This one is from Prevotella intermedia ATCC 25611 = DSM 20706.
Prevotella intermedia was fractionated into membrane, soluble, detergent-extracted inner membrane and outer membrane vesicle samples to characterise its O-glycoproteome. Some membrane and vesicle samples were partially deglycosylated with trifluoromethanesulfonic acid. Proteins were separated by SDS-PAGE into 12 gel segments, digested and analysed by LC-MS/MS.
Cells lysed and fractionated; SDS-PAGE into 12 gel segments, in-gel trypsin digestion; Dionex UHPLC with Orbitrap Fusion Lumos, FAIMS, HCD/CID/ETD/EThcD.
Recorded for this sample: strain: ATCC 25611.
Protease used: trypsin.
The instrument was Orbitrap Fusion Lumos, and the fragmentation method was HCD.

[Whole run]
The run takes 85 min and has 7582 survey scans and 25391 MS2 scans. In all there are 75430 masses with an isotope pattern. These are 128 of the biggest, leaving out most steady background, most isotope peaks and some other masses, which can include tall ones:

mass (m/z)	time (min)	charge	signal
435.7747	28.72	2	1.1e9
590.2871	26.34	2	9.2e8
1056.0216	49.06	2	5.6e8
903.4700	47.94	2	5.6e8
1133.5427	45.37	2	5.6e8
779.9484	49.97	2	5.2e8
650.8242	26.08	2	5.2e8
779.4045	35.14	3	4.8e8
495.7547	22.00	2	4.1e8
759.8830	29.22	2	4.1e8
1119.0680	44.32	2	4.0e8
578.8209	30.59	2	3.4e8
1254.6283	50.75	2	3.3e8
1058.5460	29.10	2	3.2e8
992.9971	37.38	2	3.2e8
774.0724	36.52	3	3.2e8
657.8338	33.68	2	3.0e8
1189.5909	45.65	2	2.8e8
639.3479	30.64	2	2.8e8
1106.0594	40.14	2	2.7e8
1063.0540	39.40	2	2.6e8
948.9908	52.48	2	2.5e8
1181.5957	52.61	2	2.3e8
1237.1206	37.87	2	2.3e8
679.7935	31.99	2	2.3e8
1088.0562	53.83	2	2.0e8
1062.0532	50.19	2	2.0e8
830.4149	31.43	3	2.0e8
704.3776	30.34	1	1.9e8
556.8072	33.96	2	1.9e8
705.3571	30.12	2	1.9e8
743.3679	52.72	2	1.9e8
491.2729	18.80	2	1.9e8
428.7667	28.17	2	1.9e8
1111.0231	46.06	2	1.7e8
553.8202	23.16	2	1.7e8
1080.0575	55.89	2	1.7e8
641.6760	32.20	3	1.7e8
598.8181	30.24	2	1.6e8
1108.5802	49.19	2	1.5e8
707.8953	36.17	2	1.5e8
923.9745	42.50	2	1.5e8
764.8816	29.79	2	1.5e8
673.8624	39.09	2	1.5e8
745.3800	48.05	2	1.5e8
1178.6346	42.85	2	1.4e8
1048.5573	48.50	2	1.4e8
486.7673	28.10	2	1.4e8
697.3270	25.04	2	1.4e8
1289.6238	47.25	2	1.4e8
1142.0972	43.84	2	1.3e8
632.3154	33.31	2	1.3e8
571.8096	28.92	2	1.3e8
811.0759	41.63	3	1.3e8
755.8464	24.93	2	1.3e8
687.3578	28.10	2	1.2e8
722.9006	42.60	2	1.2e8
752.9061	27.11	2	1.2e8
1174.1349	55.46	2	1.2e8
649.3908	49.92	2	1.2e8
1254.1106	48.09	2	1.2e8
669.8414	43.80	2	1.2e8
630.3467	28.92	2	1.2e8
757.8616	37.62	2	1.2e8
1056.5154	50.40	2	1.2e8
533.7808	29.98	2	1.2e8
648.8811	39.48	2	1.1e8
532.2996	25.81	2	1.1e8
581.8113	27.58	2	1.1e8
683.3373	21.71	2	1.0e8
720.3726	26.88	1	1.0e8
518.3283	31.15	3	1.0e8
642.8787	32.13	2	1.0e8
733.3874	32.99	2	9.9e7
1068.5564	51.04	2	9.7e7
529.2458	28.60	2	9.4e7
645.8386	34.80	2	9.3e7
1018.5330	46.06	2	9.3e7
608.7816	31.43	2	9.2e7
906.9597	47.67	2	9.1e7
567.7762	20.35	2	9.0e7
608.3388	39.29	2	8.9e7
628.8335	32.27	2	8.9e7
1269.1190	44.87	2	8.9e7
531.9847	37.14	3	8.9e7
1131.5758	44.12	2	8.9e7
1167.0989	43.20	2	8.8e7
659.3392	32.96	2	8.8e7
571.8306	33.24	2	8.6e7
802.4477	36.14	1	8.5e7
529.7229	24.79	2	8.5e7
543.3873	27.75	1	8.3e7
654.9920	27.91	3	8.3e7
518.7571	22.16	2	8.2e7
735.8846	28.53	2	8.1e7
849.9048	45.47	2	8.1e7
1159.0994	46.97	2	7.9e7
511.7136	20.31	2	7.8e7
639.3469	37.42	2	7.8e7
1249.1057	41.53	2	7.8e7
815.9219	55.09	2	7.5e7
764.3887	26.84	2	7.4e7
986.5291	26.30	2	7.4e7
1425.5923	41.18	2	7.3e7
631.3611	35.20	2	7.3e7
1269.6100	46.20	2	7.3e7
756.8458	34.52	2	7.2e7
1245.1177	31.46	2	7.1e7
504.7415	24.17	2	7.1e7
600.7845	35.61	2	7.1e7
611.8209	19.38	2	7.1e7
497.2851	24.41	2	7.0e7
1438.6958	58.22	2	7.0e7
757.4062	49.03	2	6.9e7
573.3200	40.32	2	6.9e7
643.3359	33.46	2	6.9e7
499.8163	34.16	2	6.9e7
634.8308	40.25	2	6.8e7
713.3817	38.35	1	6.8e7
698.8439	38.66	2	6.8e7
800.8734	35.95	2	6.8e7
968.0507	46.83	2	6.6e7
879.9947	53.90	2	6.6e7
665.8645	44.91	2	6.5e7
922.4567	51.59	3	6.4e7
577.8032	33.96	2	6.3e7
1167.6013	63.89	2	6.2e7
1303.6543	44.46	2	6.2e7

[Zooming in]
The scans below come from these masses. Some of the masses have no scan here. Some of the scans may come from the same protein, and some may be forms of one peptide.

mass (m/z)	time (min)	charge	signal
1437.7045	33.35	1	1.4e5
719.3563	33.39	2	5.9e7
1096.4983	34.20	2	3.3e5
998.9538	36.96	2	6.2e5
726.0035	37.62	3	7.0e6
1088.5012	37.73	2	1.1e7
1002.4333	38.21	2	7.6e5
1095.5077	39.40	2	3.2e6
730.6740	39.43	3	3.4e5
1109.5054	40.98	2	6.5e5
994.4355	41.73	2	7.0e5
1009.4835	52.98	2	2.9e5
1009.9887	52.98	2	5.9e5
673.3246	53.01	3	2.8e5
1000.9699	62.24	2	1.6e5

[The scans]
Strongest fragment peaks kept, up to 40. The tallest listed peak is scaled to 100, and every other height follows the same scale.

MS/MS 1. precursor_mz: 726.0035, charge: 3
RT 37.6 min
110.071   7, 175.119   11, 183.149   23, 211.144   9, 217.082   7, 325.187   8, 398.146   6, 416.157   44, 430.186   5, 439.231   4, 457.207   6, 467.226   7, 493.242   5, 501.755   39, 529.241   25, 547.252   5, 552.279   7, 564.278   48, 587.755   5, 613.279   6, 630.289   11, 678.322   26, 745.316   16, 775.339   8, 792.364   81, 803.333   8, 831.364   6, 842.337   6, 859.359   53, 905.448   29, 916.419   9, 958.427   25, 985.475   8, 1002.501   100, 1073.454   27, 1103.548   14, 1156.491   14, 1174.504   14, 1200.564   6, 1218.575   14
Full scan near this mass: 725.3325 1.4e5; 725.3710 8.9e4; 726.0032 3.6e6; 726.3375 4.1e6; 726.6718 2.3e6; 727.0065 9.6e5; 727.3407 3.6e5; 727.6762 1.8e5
Candidate peptides:
* DYHITDNVDTPINNPYER 99%
Source protein: DUF4254 domain-containing protein (CTI18_03065, A0A0S3UKA2)
What each peak is:
imm. H	110.071
y(1)	175.119
internal PI-CO	183.149
internal PI	211.144
internal TD	217.082
internal PIN	325.187
b(3)-H2O	398.146
b(3)	416.157
b(7)++	430.186
internal PINN	439.231
y(3)	467.226
y(8)-NH3++	493.242
y(8)++	501.755
b(4)	529.241
y(4)-NH3	547.252
y(9)++	552.279
y(4)	564.278
b(10)++	587.755
b(5)	630.289
y(5)	678.322
b(6)	745.316
y(6)-NH3	775.339
y(6)	792.364
a(7)	831.364
b(7)-NH3	842.337
b(7)	859.359
y(7)	905.448
b(8)	958.427
y(8)-NH3	985.475
y(8)	1002.501
b(9)	1073.454
y(9)	1103.548
b(10)-H2O	1156.491
b(10)	1174.504
y(10)-H2O	1200.564
y(10)	1218.575

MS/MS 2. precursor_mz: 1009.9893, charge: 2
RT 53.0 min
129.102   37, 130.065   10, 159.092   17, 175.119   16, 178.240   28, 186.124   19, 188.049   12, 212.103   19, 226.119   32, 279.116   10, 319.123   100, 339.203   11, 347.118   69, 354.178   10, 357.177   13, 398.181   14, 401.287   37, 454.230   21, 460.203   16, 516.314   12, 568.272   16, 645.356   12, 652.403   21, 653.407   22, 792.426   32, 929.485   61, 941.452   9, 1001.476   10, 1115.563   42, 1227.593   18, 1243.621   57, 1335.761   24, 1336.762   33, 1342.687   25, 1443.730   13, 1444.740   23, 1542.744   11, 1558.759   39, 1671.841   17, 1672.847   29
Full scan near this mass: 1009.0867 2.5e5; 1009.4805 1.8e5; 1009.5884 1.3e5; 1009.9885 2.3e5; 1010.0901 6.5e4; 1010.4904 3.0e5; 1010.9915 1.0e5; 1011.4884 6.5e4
Candidate peptides:
* C[Carbamidomethyl]WIDTVQWHFEDLIR picked at isotope +1 99%
Source protein: DUF4254 domain-containing protein (CTI18_03065, A0A0S3UKA2)
What each peak is:
imm. W	159.092
y(1)	175.119
a(2)	319.123
b(2)	347.118
y(3)	401.287
b(3)	460.203
y(4)	516.314
y(5)	645.356
y(6)	792.426
y(7)	929.485
y(8)	1115.563
y(9)	1243.621
y(10)	1342.687
y(11)	1443.730
y(11) iso1	1444.740
y(12)	1558.759
y(13)	1671.841
y(13) iso1	1672.847

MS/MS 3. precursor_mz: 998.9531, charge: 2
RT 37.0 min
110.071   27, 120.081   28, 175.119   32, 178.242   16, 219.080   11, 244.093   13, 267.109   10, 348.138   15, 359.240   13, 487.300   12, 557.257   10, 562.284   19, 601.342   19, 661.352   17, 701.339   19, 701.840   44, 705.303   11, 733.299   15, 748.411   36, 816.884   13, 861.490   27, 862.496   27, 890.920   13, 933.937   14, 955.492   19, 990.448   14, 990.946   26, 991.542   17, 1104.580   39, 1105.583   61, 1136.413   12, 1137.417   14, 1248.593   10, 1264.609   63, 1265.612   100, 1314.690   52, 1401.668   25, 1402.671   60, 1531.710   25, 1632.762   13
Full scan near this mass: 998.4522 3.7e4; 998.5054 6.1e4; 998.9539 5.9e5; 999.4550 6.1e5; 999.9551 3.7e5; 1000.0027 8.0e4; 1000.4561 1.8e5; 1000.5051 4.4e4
Candidate peptides:
* MSFTEHC[Carbamidomethyl]NEIFNQAIR 99%
Source protein: DUF4254 domain-containing protein (CTI18_03065, A0A0S3UKA2)
What each peak is:
imm. H	110.071
imm. F	120.081
y(1)	175.119
b(2)	219.080
internal NE	244.093
internal EH	267.109
b(3)-H2O	348.138
y(3)	359.240
y(4)	487.300
y(5)	601.342
y(11)++	701.339
a(6)	705.303
b(6)	733.299
y(6)	748.411
y(7)	861.490
y(7) iso1	862.496
prec-NH3++	990.448
prec-NH3++ iso1	990.946
y(9)	1104.580
b(9)	1136.413
b(9) iso1	1137.417
y(10)	1264.609
y(11)	1401.668

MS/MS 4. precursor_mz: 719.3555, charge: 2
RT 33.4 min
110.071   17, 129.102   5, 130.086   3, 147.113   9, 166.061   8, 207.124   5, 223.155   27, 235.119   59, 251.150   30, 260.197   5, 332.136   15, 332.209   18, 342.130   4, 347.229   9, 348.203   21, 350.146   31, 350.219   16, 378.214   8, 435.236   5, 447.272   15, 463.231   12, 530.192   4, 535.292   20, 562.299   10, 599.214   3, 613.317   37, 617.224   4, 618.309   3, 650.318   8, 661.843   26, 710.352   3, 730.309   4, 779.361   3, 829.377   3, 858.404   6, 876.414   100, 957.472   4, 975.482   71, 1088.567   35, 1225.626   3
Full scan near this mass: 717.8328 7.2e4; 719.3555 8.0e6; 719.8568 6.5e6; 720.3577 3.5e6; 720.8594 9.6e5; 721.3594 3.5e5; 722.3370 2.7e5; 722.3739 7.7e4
Candidate peptides:
* DPHIVPEDGMSLK 99%
Source protein: DUF4254 domain-containing protein (CTI18_03065, A0A0S3UKA2)
What each peak is:
imm. H	110.071
y(1)-H2O	129.102
y(1)-NH3	130.086
y(1)	147.113
internal PH-CO	207.124
internal HI-CO	223.155
internal PH	235.119
internal HI	251.150
y(2)	260.197
b(3)-H2O	332.136
internal PED	342.130
y(3)	347.229
internal PHI	348.203
b(3)	350.146
internal HIV	350.219
a(4)	435.236
internal PHIV	447.272
b(4)	463.231
internal PEDGM	530.192
y(5)	535.292
b(5)	562.299
y(11)++	613.317
internal PEDGMS	617.224
y(6)	650.318
y(12)++	661.843
prec-H2O++	710.352
y(7)	779.361
y(8)-H2O	858.404
y(8)	876.414
y(9)-H2O	957.472
y(9)	975.482
y(10)	1088.567
y(11)	1225.626

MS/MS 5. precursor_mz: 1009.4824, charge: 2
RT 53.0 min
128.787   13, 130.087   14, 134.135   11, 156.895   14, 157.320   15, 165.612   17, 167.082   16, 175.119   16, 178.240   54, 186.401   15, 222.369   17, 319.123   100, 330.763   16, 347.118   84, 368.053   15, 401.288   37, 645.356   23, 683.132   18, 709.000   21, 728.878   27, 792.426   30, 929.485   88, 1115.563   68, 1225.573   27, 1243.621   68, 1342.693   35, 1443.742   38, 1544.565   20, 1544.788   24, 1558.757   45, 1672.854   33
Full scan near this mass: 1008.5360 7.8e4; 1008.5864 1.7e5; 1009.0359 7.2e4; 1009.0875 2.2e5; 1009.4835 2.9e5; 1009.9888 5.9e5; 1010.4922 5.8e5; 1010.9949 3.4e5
Candidate peptides:
* C[Carbamidomethyl]WIDTVQWHFEDLIR 99%
Source protein: DUF4254 domain-containing protein (CTI18_03065, A0A0S3UKA2)
What each peak is:
y(1)	175.119
a(2)	319.123
b(2)	347.118
y(3)	401.288
y(5)	645.356
y(6)	792.426
y(7)	929.485
y(8)	1115.563
y(9)	1243.621
y(10)	1342.693
y(11)	1443.742
y(12)	1558.757

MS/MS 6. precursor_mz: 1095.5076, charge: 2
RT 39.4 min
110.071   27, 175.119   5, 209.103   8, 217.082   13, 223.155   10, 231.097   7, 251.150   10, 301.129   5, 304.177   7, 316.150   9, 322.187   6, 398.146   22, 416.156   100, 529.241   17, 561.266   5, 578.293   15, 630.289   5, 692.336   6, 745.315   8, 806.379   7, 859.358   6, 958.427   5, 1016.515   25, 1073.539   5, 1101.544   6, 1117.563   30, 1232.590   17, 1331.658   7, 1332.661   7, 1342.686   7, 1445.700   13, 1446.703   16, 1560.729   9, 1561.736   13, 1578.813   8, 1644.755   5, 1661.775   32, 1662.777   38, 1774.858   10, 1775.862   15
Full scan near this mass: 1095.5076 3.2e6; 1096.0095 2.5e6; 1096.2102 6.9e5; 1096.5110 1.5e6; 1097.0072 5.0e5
Relative to scan 1, the neutral mass is about 14.01 Da heavier. Recurring here: scan 1's b(3), b(4), b(5), b(6), b(7), b(8) and y(1). Shifted by that mass: scan 1's y(4) to 578.293, y(5) to 692.336, y(6) to 806.379, y(8) to 1016.515, y(9) to 1117.563.
Candidate peptides:
* DYHITDNVDTPINNPYE[Methyl]R 85%
Source protein: DUF4254 domain-containing protein (CTI18_03065, A0A0S3UKA2)
What each peak is:
imm. H	110.071
y(1)	175.119
internal TD	217.082
internal HI-CO	223.155
internal HI	251.150
internal YH	301.129
internal VDT	316.150
b(3)-H2O	398.146
b(3)	416.156
b(4)	529.241
y(4)-NH3	561.266
y(4)	578.293
b(5)	630.289
y(5)	692.336
b(6)	745.315
y(6)	806.379
b(7)	859.358
b(8)	958.427
y(8)	1016.515
y(9)	1117.563
y(10)	1232.590
y(11)	1331.658
y(11) iso1	1332.661
y(12)	1445.700
y(12) iso1	1446.703
y(13)	1560.729
y(13) iso1	1561.736
y(14)-NH3	1644.755
y(14)	1661.775
y(14) iso1	1662.777
y(15)	1774.858
y(15) iso1	1775.862

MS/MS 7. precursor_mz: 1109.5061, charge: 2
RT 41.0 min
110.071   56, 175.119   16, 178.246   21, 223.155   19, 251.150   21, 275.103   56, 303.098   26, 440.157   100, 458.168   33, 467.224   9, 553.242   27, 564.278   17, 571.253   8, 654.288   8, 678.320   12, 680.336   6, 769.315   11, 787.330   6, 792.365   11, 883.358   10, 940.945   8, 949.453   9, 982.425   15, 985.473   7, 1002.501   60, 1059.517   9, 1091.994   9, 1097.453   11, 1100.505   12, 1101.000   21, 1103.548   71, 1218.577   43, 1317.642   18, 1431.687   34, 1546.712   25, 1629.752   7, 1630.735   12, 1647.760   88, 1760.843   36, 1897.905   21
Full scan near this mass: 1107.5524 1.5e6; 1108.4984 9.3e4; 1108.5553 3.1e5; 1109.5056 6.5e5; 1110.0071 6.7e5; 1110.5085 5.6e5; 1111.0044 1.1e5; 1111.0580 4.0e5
Against scan 1, the neutral mass is about 42.01 Da heavier. Recurring here: that scan's y(1), y(3), y(4), y(5), y(6), y(8), y(9) and y(10). Shifted by that mass: that scan's b(3) to 458.168, b(4) to 571.253, b(6) to 787.330.
Candidate peptides:
* [Acetyl]-DYHITDNVDTPINNPYER 90%
Source protein: DUF4254 domain-containing protein (CTI18_03065, A0A0S3UKA2)
What each peak is:
imm. H	110.071
y(1)	175.119
internal HI-CO	223.155
internal HI	251.150
b(2)-H2O	303.098
b(3)-H2O	440.157
b(3)	458.168
y(3)	467.224
b(4)-H2O	553.242
y(4)	564.278
b(4)	571.253
b(5)-H2O	654.288
y(5)	678.320
b(6)-H2O	769.315
b(6)	787.330
y(6)	792.365
b(7)-H2O	883.358
y(16)-NH3++	940.945
y(16)++	949.453
b(8)-H2O	982.425
y(8)-NH3	985.473
y(8)	1002.501
b(9)-H2O	1097.453
prec-H2O++	1100.505
prec-NH3++	1101.000
y(9)	1103.548
y(10)	1218.577
y(11)	1317.642
y(12)	1431.687
y(13)	1546.712
y(14)-H2O	1629.752
y(14)-NH3	1630.735
y(14)	1647.760
y(15)	1760.843
y(16)	1897.905

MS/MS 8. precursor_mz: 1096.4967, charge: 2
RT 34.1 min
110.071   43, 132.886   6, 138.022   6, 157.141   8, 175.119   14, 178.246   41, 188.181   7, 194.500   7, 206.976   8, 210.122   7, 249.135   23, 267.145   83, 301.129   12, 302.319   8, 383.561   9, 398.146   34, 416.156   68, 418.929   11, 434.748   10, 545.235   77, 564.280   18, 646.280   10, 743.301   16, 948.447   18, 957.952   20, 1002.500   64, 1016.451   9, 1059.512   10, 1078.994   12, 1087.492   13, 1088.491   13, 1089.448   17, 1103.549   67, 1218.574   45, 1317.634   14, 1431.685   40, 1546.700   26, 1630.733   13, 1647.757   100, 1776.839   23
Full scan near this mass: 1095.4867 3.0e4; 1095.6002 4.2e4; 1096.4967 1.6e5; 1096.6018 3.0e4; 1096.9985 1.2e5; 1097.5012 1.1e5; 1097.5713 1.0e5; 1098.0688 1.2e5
Candidate peptides: unknown

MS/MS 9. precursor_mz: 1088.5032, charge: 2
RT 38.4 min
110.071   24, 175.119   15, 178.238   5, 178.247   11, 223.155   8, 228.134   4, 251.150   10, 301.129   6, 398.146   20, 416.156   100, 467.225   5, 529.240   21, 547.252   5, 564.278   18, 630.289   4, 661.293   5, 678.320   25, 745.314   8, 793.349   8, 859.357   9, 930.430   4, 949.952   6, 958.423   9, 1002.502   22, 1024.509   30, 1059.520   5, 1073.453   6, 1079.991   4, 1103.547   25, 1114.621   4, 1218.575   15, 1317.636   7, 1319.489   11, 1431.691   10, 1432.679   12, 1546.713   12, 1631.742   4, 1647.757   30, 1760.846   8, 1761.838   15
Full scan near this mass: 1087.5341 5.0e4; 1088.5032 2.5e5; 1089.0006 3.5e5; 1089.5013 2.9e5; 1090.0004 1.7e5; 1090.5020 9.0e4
The same neutral mass as scan 1, at another charge. Recurring here: scan 1's b(9), y(1), y(3), y(4), y(5), y(8), y(9) and y(10).
Candidate peptides:
* DYHITDNVDTPINNPYER 99%
Source protein: DUF4254 domain-containing protein (CTI18_03065, A0A0S3UKA2)
What each peak is:
imm. H	110.071
y(1)	175.119
internal HI-CO	223.155
internal IN	228.134
internal HI	251.150
internal YH	301.129
b(3)-H2O	398.146
b(3)	416.156
y(3)	467.225
b(4)	529.240
y(4)-NH3	547.252
y(4)	564.278
b(5)	630.289
y(5)-NH3	661.293
y(5)	678.320
b(6)	745.314
b(7)	859.357
a(8)	930.430
b(8)	958.423
y(8)	1002.502
b(9)	1073.453
prec-NH3++	1079.991
y(9)	1103.547
y(10)	1218.575
y(11)	1317.636
y(12)	1431.691
y(13)	1546.713
y(14)	1647.757
y(15)	1760.846
y(15) iso1	1761.838

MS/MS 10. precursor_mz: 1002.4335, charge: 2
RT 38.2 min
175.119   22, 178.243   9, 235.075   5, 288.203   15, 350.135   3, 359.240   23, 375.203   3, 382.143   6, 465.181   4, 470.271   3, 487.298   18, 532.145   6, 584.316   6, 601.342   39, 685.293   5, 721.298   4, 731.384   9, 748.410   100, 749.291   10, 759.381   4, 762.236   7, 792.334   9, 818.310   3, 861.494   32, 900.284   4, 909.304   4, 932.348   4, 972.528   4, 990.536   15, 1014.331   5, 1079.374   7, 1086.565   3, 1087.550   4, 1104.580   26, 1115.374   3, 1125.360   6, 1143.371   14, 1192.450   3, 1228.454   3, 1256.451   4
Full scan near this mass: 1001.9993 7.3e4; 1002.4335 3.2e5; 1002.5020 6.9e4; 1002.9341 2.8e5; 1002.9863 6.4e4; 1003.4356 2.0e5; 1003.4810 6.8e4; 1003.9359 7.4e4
Compared with scan 3, this peptide measures about 6.96 Da heavier. Shared peaks include that scan's y(1), y(3), y(4), y(5), y(6), y(7) and y(9). Shifted by that mass: scan 3's b(9) to 1143.371.
Candidate peptides:
* M[Oxidation]SFTEHC[Trioxidation]NEIFNQAIR 85%
Source protein: DUF4254 domain-containing protein (CTI18_03065, A0A0S3UKA2)
What each peak is:
y(1)	175.119
b(2)	235.075
y(2)	288.203
y(3)	359.240
internal IFN	375.203
b(3)	382.143
b(4)-H2O	465.181
y(4)-NH3	470.271
y(4)	487.298
internal EHC[Trioxidation]N	532.145
y(5)-NH3	584.316
y(5)	601.342
b(6)-CH4SO	685.293
a(6)	721.298
y(6)-NH3	731.384
y(6)	748.410
b(6)	749.291
y(7)	861.494
b(7)	900.284
y(8)-H2O	972.528
y(8)	990.536
b(8)	1014.331
b(9)-CH4SO	1079.374
y(9)-H2O	1086.565
y(9)-NH3	1087.550
y(9)	1104.580
a(9)	1115.374
b(9)-H2O	1125.360
b(9)	1143.371
b(10)-CH4SO	1192.450
a(10)	1228.454
b(10)	1256.451

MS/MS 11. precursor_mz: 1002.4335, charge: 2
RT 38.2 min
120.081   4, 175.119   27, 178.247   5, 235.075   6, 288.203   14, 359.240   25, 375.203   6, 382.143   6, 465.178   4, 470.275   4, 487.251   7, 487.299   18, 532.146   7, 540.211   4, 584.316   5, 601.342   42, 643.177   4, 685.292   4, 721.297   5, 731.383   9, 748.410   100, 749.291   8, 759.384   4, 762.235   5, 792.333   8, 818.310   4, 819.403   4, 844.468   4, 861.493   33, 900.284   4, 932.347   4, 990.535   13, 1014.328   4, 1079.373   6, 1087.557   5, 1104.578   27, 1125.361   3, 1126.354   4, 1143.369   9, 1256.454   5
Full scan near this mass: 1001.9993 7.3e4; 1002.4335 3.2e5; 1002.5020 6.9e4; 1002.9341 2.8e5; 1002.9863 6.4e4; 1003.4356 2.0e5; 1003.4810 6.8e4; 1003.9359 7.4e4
Same precursor as scan 10 and at about the same time. Recurring here: that scan's y(2), y(3), y(4), y(5), y(6), y(7), y(8) and y(9).
Candidate peptides:
* M[Oxidation]SFTEHC[Trioxidation]NEIFNQAIR 85%
Source protein: DUF4254 domain-containing protein (CTI18_03065, A0A0S3UKA2)
What each peak is:
imm. F	120.081
y(1)	175.119
b(2)	235.075
y(2)	288.203
y(3)	359.240
internal IFN	375.203
b(3)	382.143
b(4)-H2O	465.178
y(4)-NH3	470.275
y(4)	487.299
internal EHC[Trioxidation]N	532.146
y(5)-NH3	584.316
y(5)	601.342
b(6)-CH4SO	685.292
a(6)	721.297
y(6)-NH3	731.383
y(6)	748.410
b(6)	749.291
y(7)-NH3	844.468
y(7)	861.493
b(7)	900.284
y(8)	990.535
b(8)	1014.328
b(9)-CH4SO	1079.373
y(9)-NH3	1087.557
y(9)	1104.578
b(9)-H2O	1125.361
b(9)-NH3	1126.354
b(9)	1143.369
b(10)	1256.454

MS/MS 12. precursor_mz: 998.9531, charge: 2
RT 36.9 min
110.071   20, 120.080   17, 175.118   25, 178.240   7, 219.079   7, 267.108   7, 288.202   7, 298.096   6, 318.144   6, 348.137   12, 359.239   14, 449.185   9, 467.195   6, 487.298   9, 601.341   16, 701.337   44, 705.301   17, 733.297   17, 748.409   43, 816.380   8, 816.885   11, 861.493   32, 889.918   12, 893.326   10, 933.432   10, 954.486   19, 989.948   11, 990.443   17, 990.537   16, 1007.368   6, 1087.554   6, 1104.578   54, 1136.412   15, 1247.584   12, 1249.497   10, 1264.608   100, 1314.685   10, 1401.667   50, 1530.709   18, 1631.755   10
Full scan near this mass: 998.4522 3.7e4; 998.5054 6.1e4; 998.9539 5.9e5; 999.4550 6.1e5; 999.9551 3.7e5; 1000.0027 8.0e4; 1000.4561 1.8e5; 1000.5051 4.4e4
Same precursor as scan 3 and at about the same time. The peaks in common include that scan's y(4), y(5), y(6), y(7), y(9), y(10), y(11) and y(11)++.
Candidate peptides:
* MSFTEHC[Carbamidomethyl]NEIFNQAIR 99%
Source protein: DUF4254 domain-containing protein (CTI18_03065, A0A0S3UKA2)
What each peak is:
imm. H	110.071
imm. F	120.080
y(1)	175.118
b(2)	219.079
internal EH	267.108
y(2)	288.202
internal HC[Carbamidomethyl]	298.096
b(3)-H2O	348.137
y(3)	359.239
b(4)-H2O	449.185
b(4)	467.195
y(4)	487.298
y(5)	601.341
y(11)++	701.337
a(6)	705.301
b(6)	733.297
y(6)	748.409
y(13)++	816.380
y(13)++ iso1	816.885
y(7)	861.493
y(14)++	889.918
b(7)	893.326
y(15)++	933.432
prec-H2O++	989.948
prec-NH3++	990.443
y(8)	990.537
b(8)	1007.368
y(9)-NH3	1087.554
y(9)	1104.578
b(9)	1136.412
y(10)-NH3	1247.584
b(10)	1249.497
y(10)	1264.608
y(11)	1401.667
y(12)	1530.709
y(13)	1631.755

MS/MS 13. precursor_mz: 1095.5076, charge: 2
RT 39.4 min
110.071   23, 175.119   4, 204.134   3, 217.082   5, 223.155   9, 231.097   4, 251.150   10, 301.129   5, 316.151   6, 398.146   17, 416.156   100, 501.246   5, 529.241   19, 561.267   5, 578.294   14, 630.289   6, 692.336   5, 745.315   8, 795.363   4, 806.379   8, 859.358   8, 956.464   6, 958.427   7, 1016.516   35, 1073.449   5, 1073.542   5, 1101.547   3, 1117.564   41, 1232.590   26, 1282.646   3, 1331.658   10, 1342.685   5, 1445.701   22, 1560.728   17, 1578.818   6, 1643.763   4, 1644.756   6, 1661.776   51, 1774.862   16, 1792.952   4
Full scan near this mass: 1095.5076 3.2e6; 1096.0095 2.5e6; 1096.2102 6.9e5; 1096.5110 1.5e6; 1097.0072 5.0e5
Same precursor as scan 6 and at about the same time. The peaks in common include that scan's y(8), y(9), y(10), y(11), y(12), y(13), y(14) and y(15).
Candidate peptides:
* DYHITDNVDTPINNPYE[Methyl]R 85%
Source protein: DUF4254 domain-containing protein (CTI18_03065, A0A0S3UKA2)
What each peak is:
imm. H	110.071
y(1)	175.119
internal TD	217.082
internal HI-CO	223.155
internal HI	251.150
internal YH	301.129
internal VDT	316.151
b(3)-H2O	398.146
b(3)	416.156
a(4)	501.246
b(4)	529.241
y(4)-NH3	561.267
y(4)	578.294
b(5)	630.289
y(5)	692.336
b(6)	745.315
y(6)	806.379
b(7)	859.358
y(16)++	956.464
b(8)	958.427
y(8)	1016.516
b(9)	1073.449
y(9)	1117.564
y(10)	1232.590
y(11)	1331.658
y(12)	1445.701
y(13)	1560.728
y(14)-H2O	1643.763
y(14)-NH3	1644.756
y(14)	1661.776
y(15)	1774.862

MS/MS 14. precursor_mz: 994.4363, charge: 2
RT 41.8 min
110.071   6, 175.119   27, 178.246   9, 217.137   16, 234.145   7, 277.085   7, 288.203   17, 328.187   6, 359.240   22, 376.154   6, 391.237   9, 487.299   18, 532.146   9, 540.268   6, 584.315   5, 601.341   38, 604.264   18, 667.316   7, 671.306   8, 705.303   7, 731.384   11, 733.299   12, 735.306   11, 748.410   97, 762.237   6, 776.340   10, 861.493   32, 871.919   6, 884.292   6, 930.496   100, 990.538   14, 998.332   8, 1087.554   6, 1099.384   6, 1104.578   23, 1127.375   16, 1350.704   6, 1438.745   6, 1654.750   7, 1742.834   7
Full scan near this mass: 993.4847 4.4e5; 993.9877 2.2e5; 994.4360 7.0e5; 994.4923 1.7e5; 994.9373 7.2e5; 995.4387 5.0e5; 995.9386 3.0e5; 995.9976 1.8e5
Against scan 3, the neutral mass is about 9.03 Da lighter. Shared peaks include that scan's b(6), y(1), y(3), y(4), y(5), y(6), y(7) and y(9). Moved by the same mass: that scan's b(9) to 1127.375.
Candidate peptides:
* MSFTEHC[Trioxidation]NEIFNQAIR 90%
Source protein: DUF4254 domain-containing protein (CTI18_03065, A0A0S3UKA2)
What each peak is:
imm. H	110.071
y(1)	175.119
y(2)	288.203
y(3)	359.240
y(4)	487.299
internal EHC[Trioxidation]N	532.146
y(5)-NH3	584.315
y(5)	601.341
a(6)	705.303
y(6)-NH3	731.384
b(6)	733.299
y(6)	748.410
y(7)	861.493
b(7)	884.292
y(8)	990.538
b(8)	998.332
y(9)-NH3	1087.554
a(9)	1099.384
y(9)	1104.578
b(9)	1127.375

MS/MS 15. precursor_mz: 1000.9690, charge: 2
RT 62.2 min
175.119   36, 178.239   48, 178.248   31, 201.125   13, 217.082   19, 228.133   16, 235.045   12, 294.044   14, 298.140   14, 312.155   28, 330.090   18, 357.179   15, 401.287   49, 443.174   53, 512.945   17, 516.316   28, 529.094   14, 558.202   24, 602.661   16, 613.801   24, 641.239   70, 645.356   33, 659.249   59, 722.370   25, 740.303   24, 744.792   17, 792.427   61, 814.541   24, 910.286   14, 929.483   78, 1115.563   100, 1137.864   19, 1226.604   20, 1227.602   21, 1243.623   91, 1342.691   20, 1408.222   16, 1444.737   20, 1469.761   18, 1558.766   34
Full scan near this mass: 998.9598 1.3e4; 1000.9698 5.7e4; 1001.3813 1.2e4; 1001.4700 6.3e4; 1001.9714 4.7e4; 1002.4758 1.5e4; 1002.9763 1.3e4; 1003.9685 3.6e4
Relative to scan 5, this peptide measures about 17.03 Da lighter. The peaks in common include that scan's y(3), y(5), y(6), y(7), y(8), y(9), y(10) and y(12). Moved by the same mass: that scan's b(2) to 330.090.
Candidate peptides:
* C[Pyro-carbamidomethyl]WIDTVQWHFEDLIR 75%
Source protein: DUF4254 domain-containing protein (CTI18_03065, A0A0S3UKA2), if the peptide is right
What each peak is:
y(1)	175.119
internal TV	201.125
internal DT	217.082
internal VQ	228.133
b(2)	330.090
y(3)	401.287
b(3)	443.174
y(4)	516.316
b(4)	558.202
y(9)-NH3++	613.801
b(5)-H2O	641.239
y(5)	645.356
b(5)	659.249
y(11)++	722.370
b(6)-H2O	740.303
y(6)	792.427
y(7)	929.483
y(8)	1115.563
y(9)-NH3	1226.604
y(9)-NH3 iso1	1227.602
y(9)	1243.623
y(10)	1342.691
y(12)	1558.766

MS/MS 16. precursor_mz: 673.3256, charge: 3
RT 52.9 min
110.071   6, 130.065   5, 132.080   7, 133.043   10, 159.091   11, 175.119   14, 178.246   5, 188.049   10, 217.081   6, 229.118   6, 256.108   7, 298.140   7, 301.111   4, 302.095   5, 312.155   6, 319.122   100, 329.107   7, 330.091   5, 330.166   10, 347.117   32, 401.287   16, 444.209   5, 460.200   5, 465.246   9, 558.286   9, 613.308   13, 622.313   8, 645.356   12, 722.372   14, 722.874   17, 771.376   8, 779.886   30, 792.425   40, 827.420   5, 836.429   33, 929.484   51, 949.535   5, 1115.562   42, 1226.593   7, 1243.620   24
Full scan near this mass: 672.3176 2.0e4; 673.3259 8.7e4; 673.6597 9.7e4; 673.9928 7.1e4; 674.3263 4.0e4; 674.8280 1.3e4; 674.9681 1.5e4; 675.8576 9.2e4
The same neutral mass as scan 5, in a different charge state and at about the same time. The peaks in common include scan 5's b(2), y(1), y(3), y(5), y(6), y(7), y(8) and y(9).
Candidate peptides:
* C[Carbamidomethyl]WIDTVQWHFEDLIR 99%
Source protein: DUF4254 domain-containing protein (CTI18_03065, A0A0S3UKA2)
What each peak is:
imm. H	110.071
a(1)	133.043
imm. W	159.091
y(1)	175.119
internal DT	217.081
internal ID	229.118
internal IDT-H2O	312.155
a(2)	319.122
b(2)-H2O	329.107
internal IDT	330.166
b(2)	347.117
y(3)	401.287
internal DTVQ	444.209
b(3)	460.200
y(7)++	465.246
y(8)++	558.286
y(9)-H2O++	613.308
y(9)++	622.313
y(5)	645.356
y(11)++	722.372
y(11)++ iso1	722.874
y(12)-NH3++	771.376
y(12)++	779.886
y(6)	792.425
y(13)-H2O++	827.420
y(13)++	836.429
y(7)	929.484
y(8)	1115.562
y(9)-NH3	1226.593
y(9)	1243.620

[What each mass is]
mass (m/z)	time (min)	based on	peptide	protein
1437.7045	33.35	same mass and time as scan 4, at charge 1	DPHIVPEDGMSLK	DUF4254 domain-containing protein (A0A0S3UKA2)
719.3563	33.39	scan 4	DPHIVPEDGMSLK	DUF4254 domain-containing protein (A0A0S3UKA2)
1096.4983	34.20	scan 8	unknown	-
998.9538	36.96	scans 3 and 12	MSFTEHC[Carbamidomethyl]NEIFNQAIR	DUF4254 domain-containing protein (A0A0S3UKA2)
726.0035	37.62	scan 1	DYHITDNVDTPINNPYER	DUF4254 domain-containing protein (A0A0S3UKA2)
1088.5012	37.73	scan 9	DYHITDNVDTPINNPYER	DUF4254 domain-containing protein (A0A0S3UKA2)
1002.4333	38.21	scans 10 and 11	M[Oxidation]SFTEHC[Trioxidation]NEIFNQAIR	DUF4254 domain-containing protein (A0A0S3UKA2)
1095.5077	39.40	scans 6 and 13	DYHITDNVDTPINNPYE[Methyl]R	DUF4254 domain-containing protein (A0A0S3UKA2)
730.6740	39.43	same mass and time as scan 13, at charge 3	DYHITDNVDTPINNPYE[Methyl]R	DUF4254 domain-containing protein (A0A0S3UKA2)
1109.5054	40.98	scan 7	[Acetyl]-DYHITDNVDTPINNPYER	DUF4254 domain-containing protein (A0A0S3UKA2)
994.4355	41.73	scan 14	MSFTEHC[Trioxidation]NEIFNQAIR	DUF4254 domain-containing protein (A0A0S3UKA2)
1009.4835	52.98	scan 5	C[Carbamidomethyl]WIDTVQWHFEDLIR	DUF4254 domain-containing protein (A0A0S3UKA2)
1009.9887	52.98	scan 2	C[Carbamidomethyl]WIDTVQWHFEDLIR picked at isotope +1	DUF4254 domain-containing protein (A0A0S3UKA2)
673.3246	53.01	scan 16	C[Carbamidomethyl]WIDTVQWHFEDLIR	DUF4254 domain-containing protein (A0A0S3UKA2)
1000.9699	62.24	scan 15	C[Pyro-carbamidomethyl]WIDTVQWHFEDLIR (uncertain)	DUF4254 domain-containing protein (A0A0S3UKA2), if the peptide is right

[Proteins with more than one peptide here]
- Scans 1, 2, 3, 4, 5, 6, 7, 9, 10, 11, 12, 13, 14 and 16: 4 peptides of DUF4254 domain-containing protein (CTI18_03065, A0A0S3UKA2). These scans cover residues 1-34 and 45-72 of its 200 residues. Scan 15 may belong here too.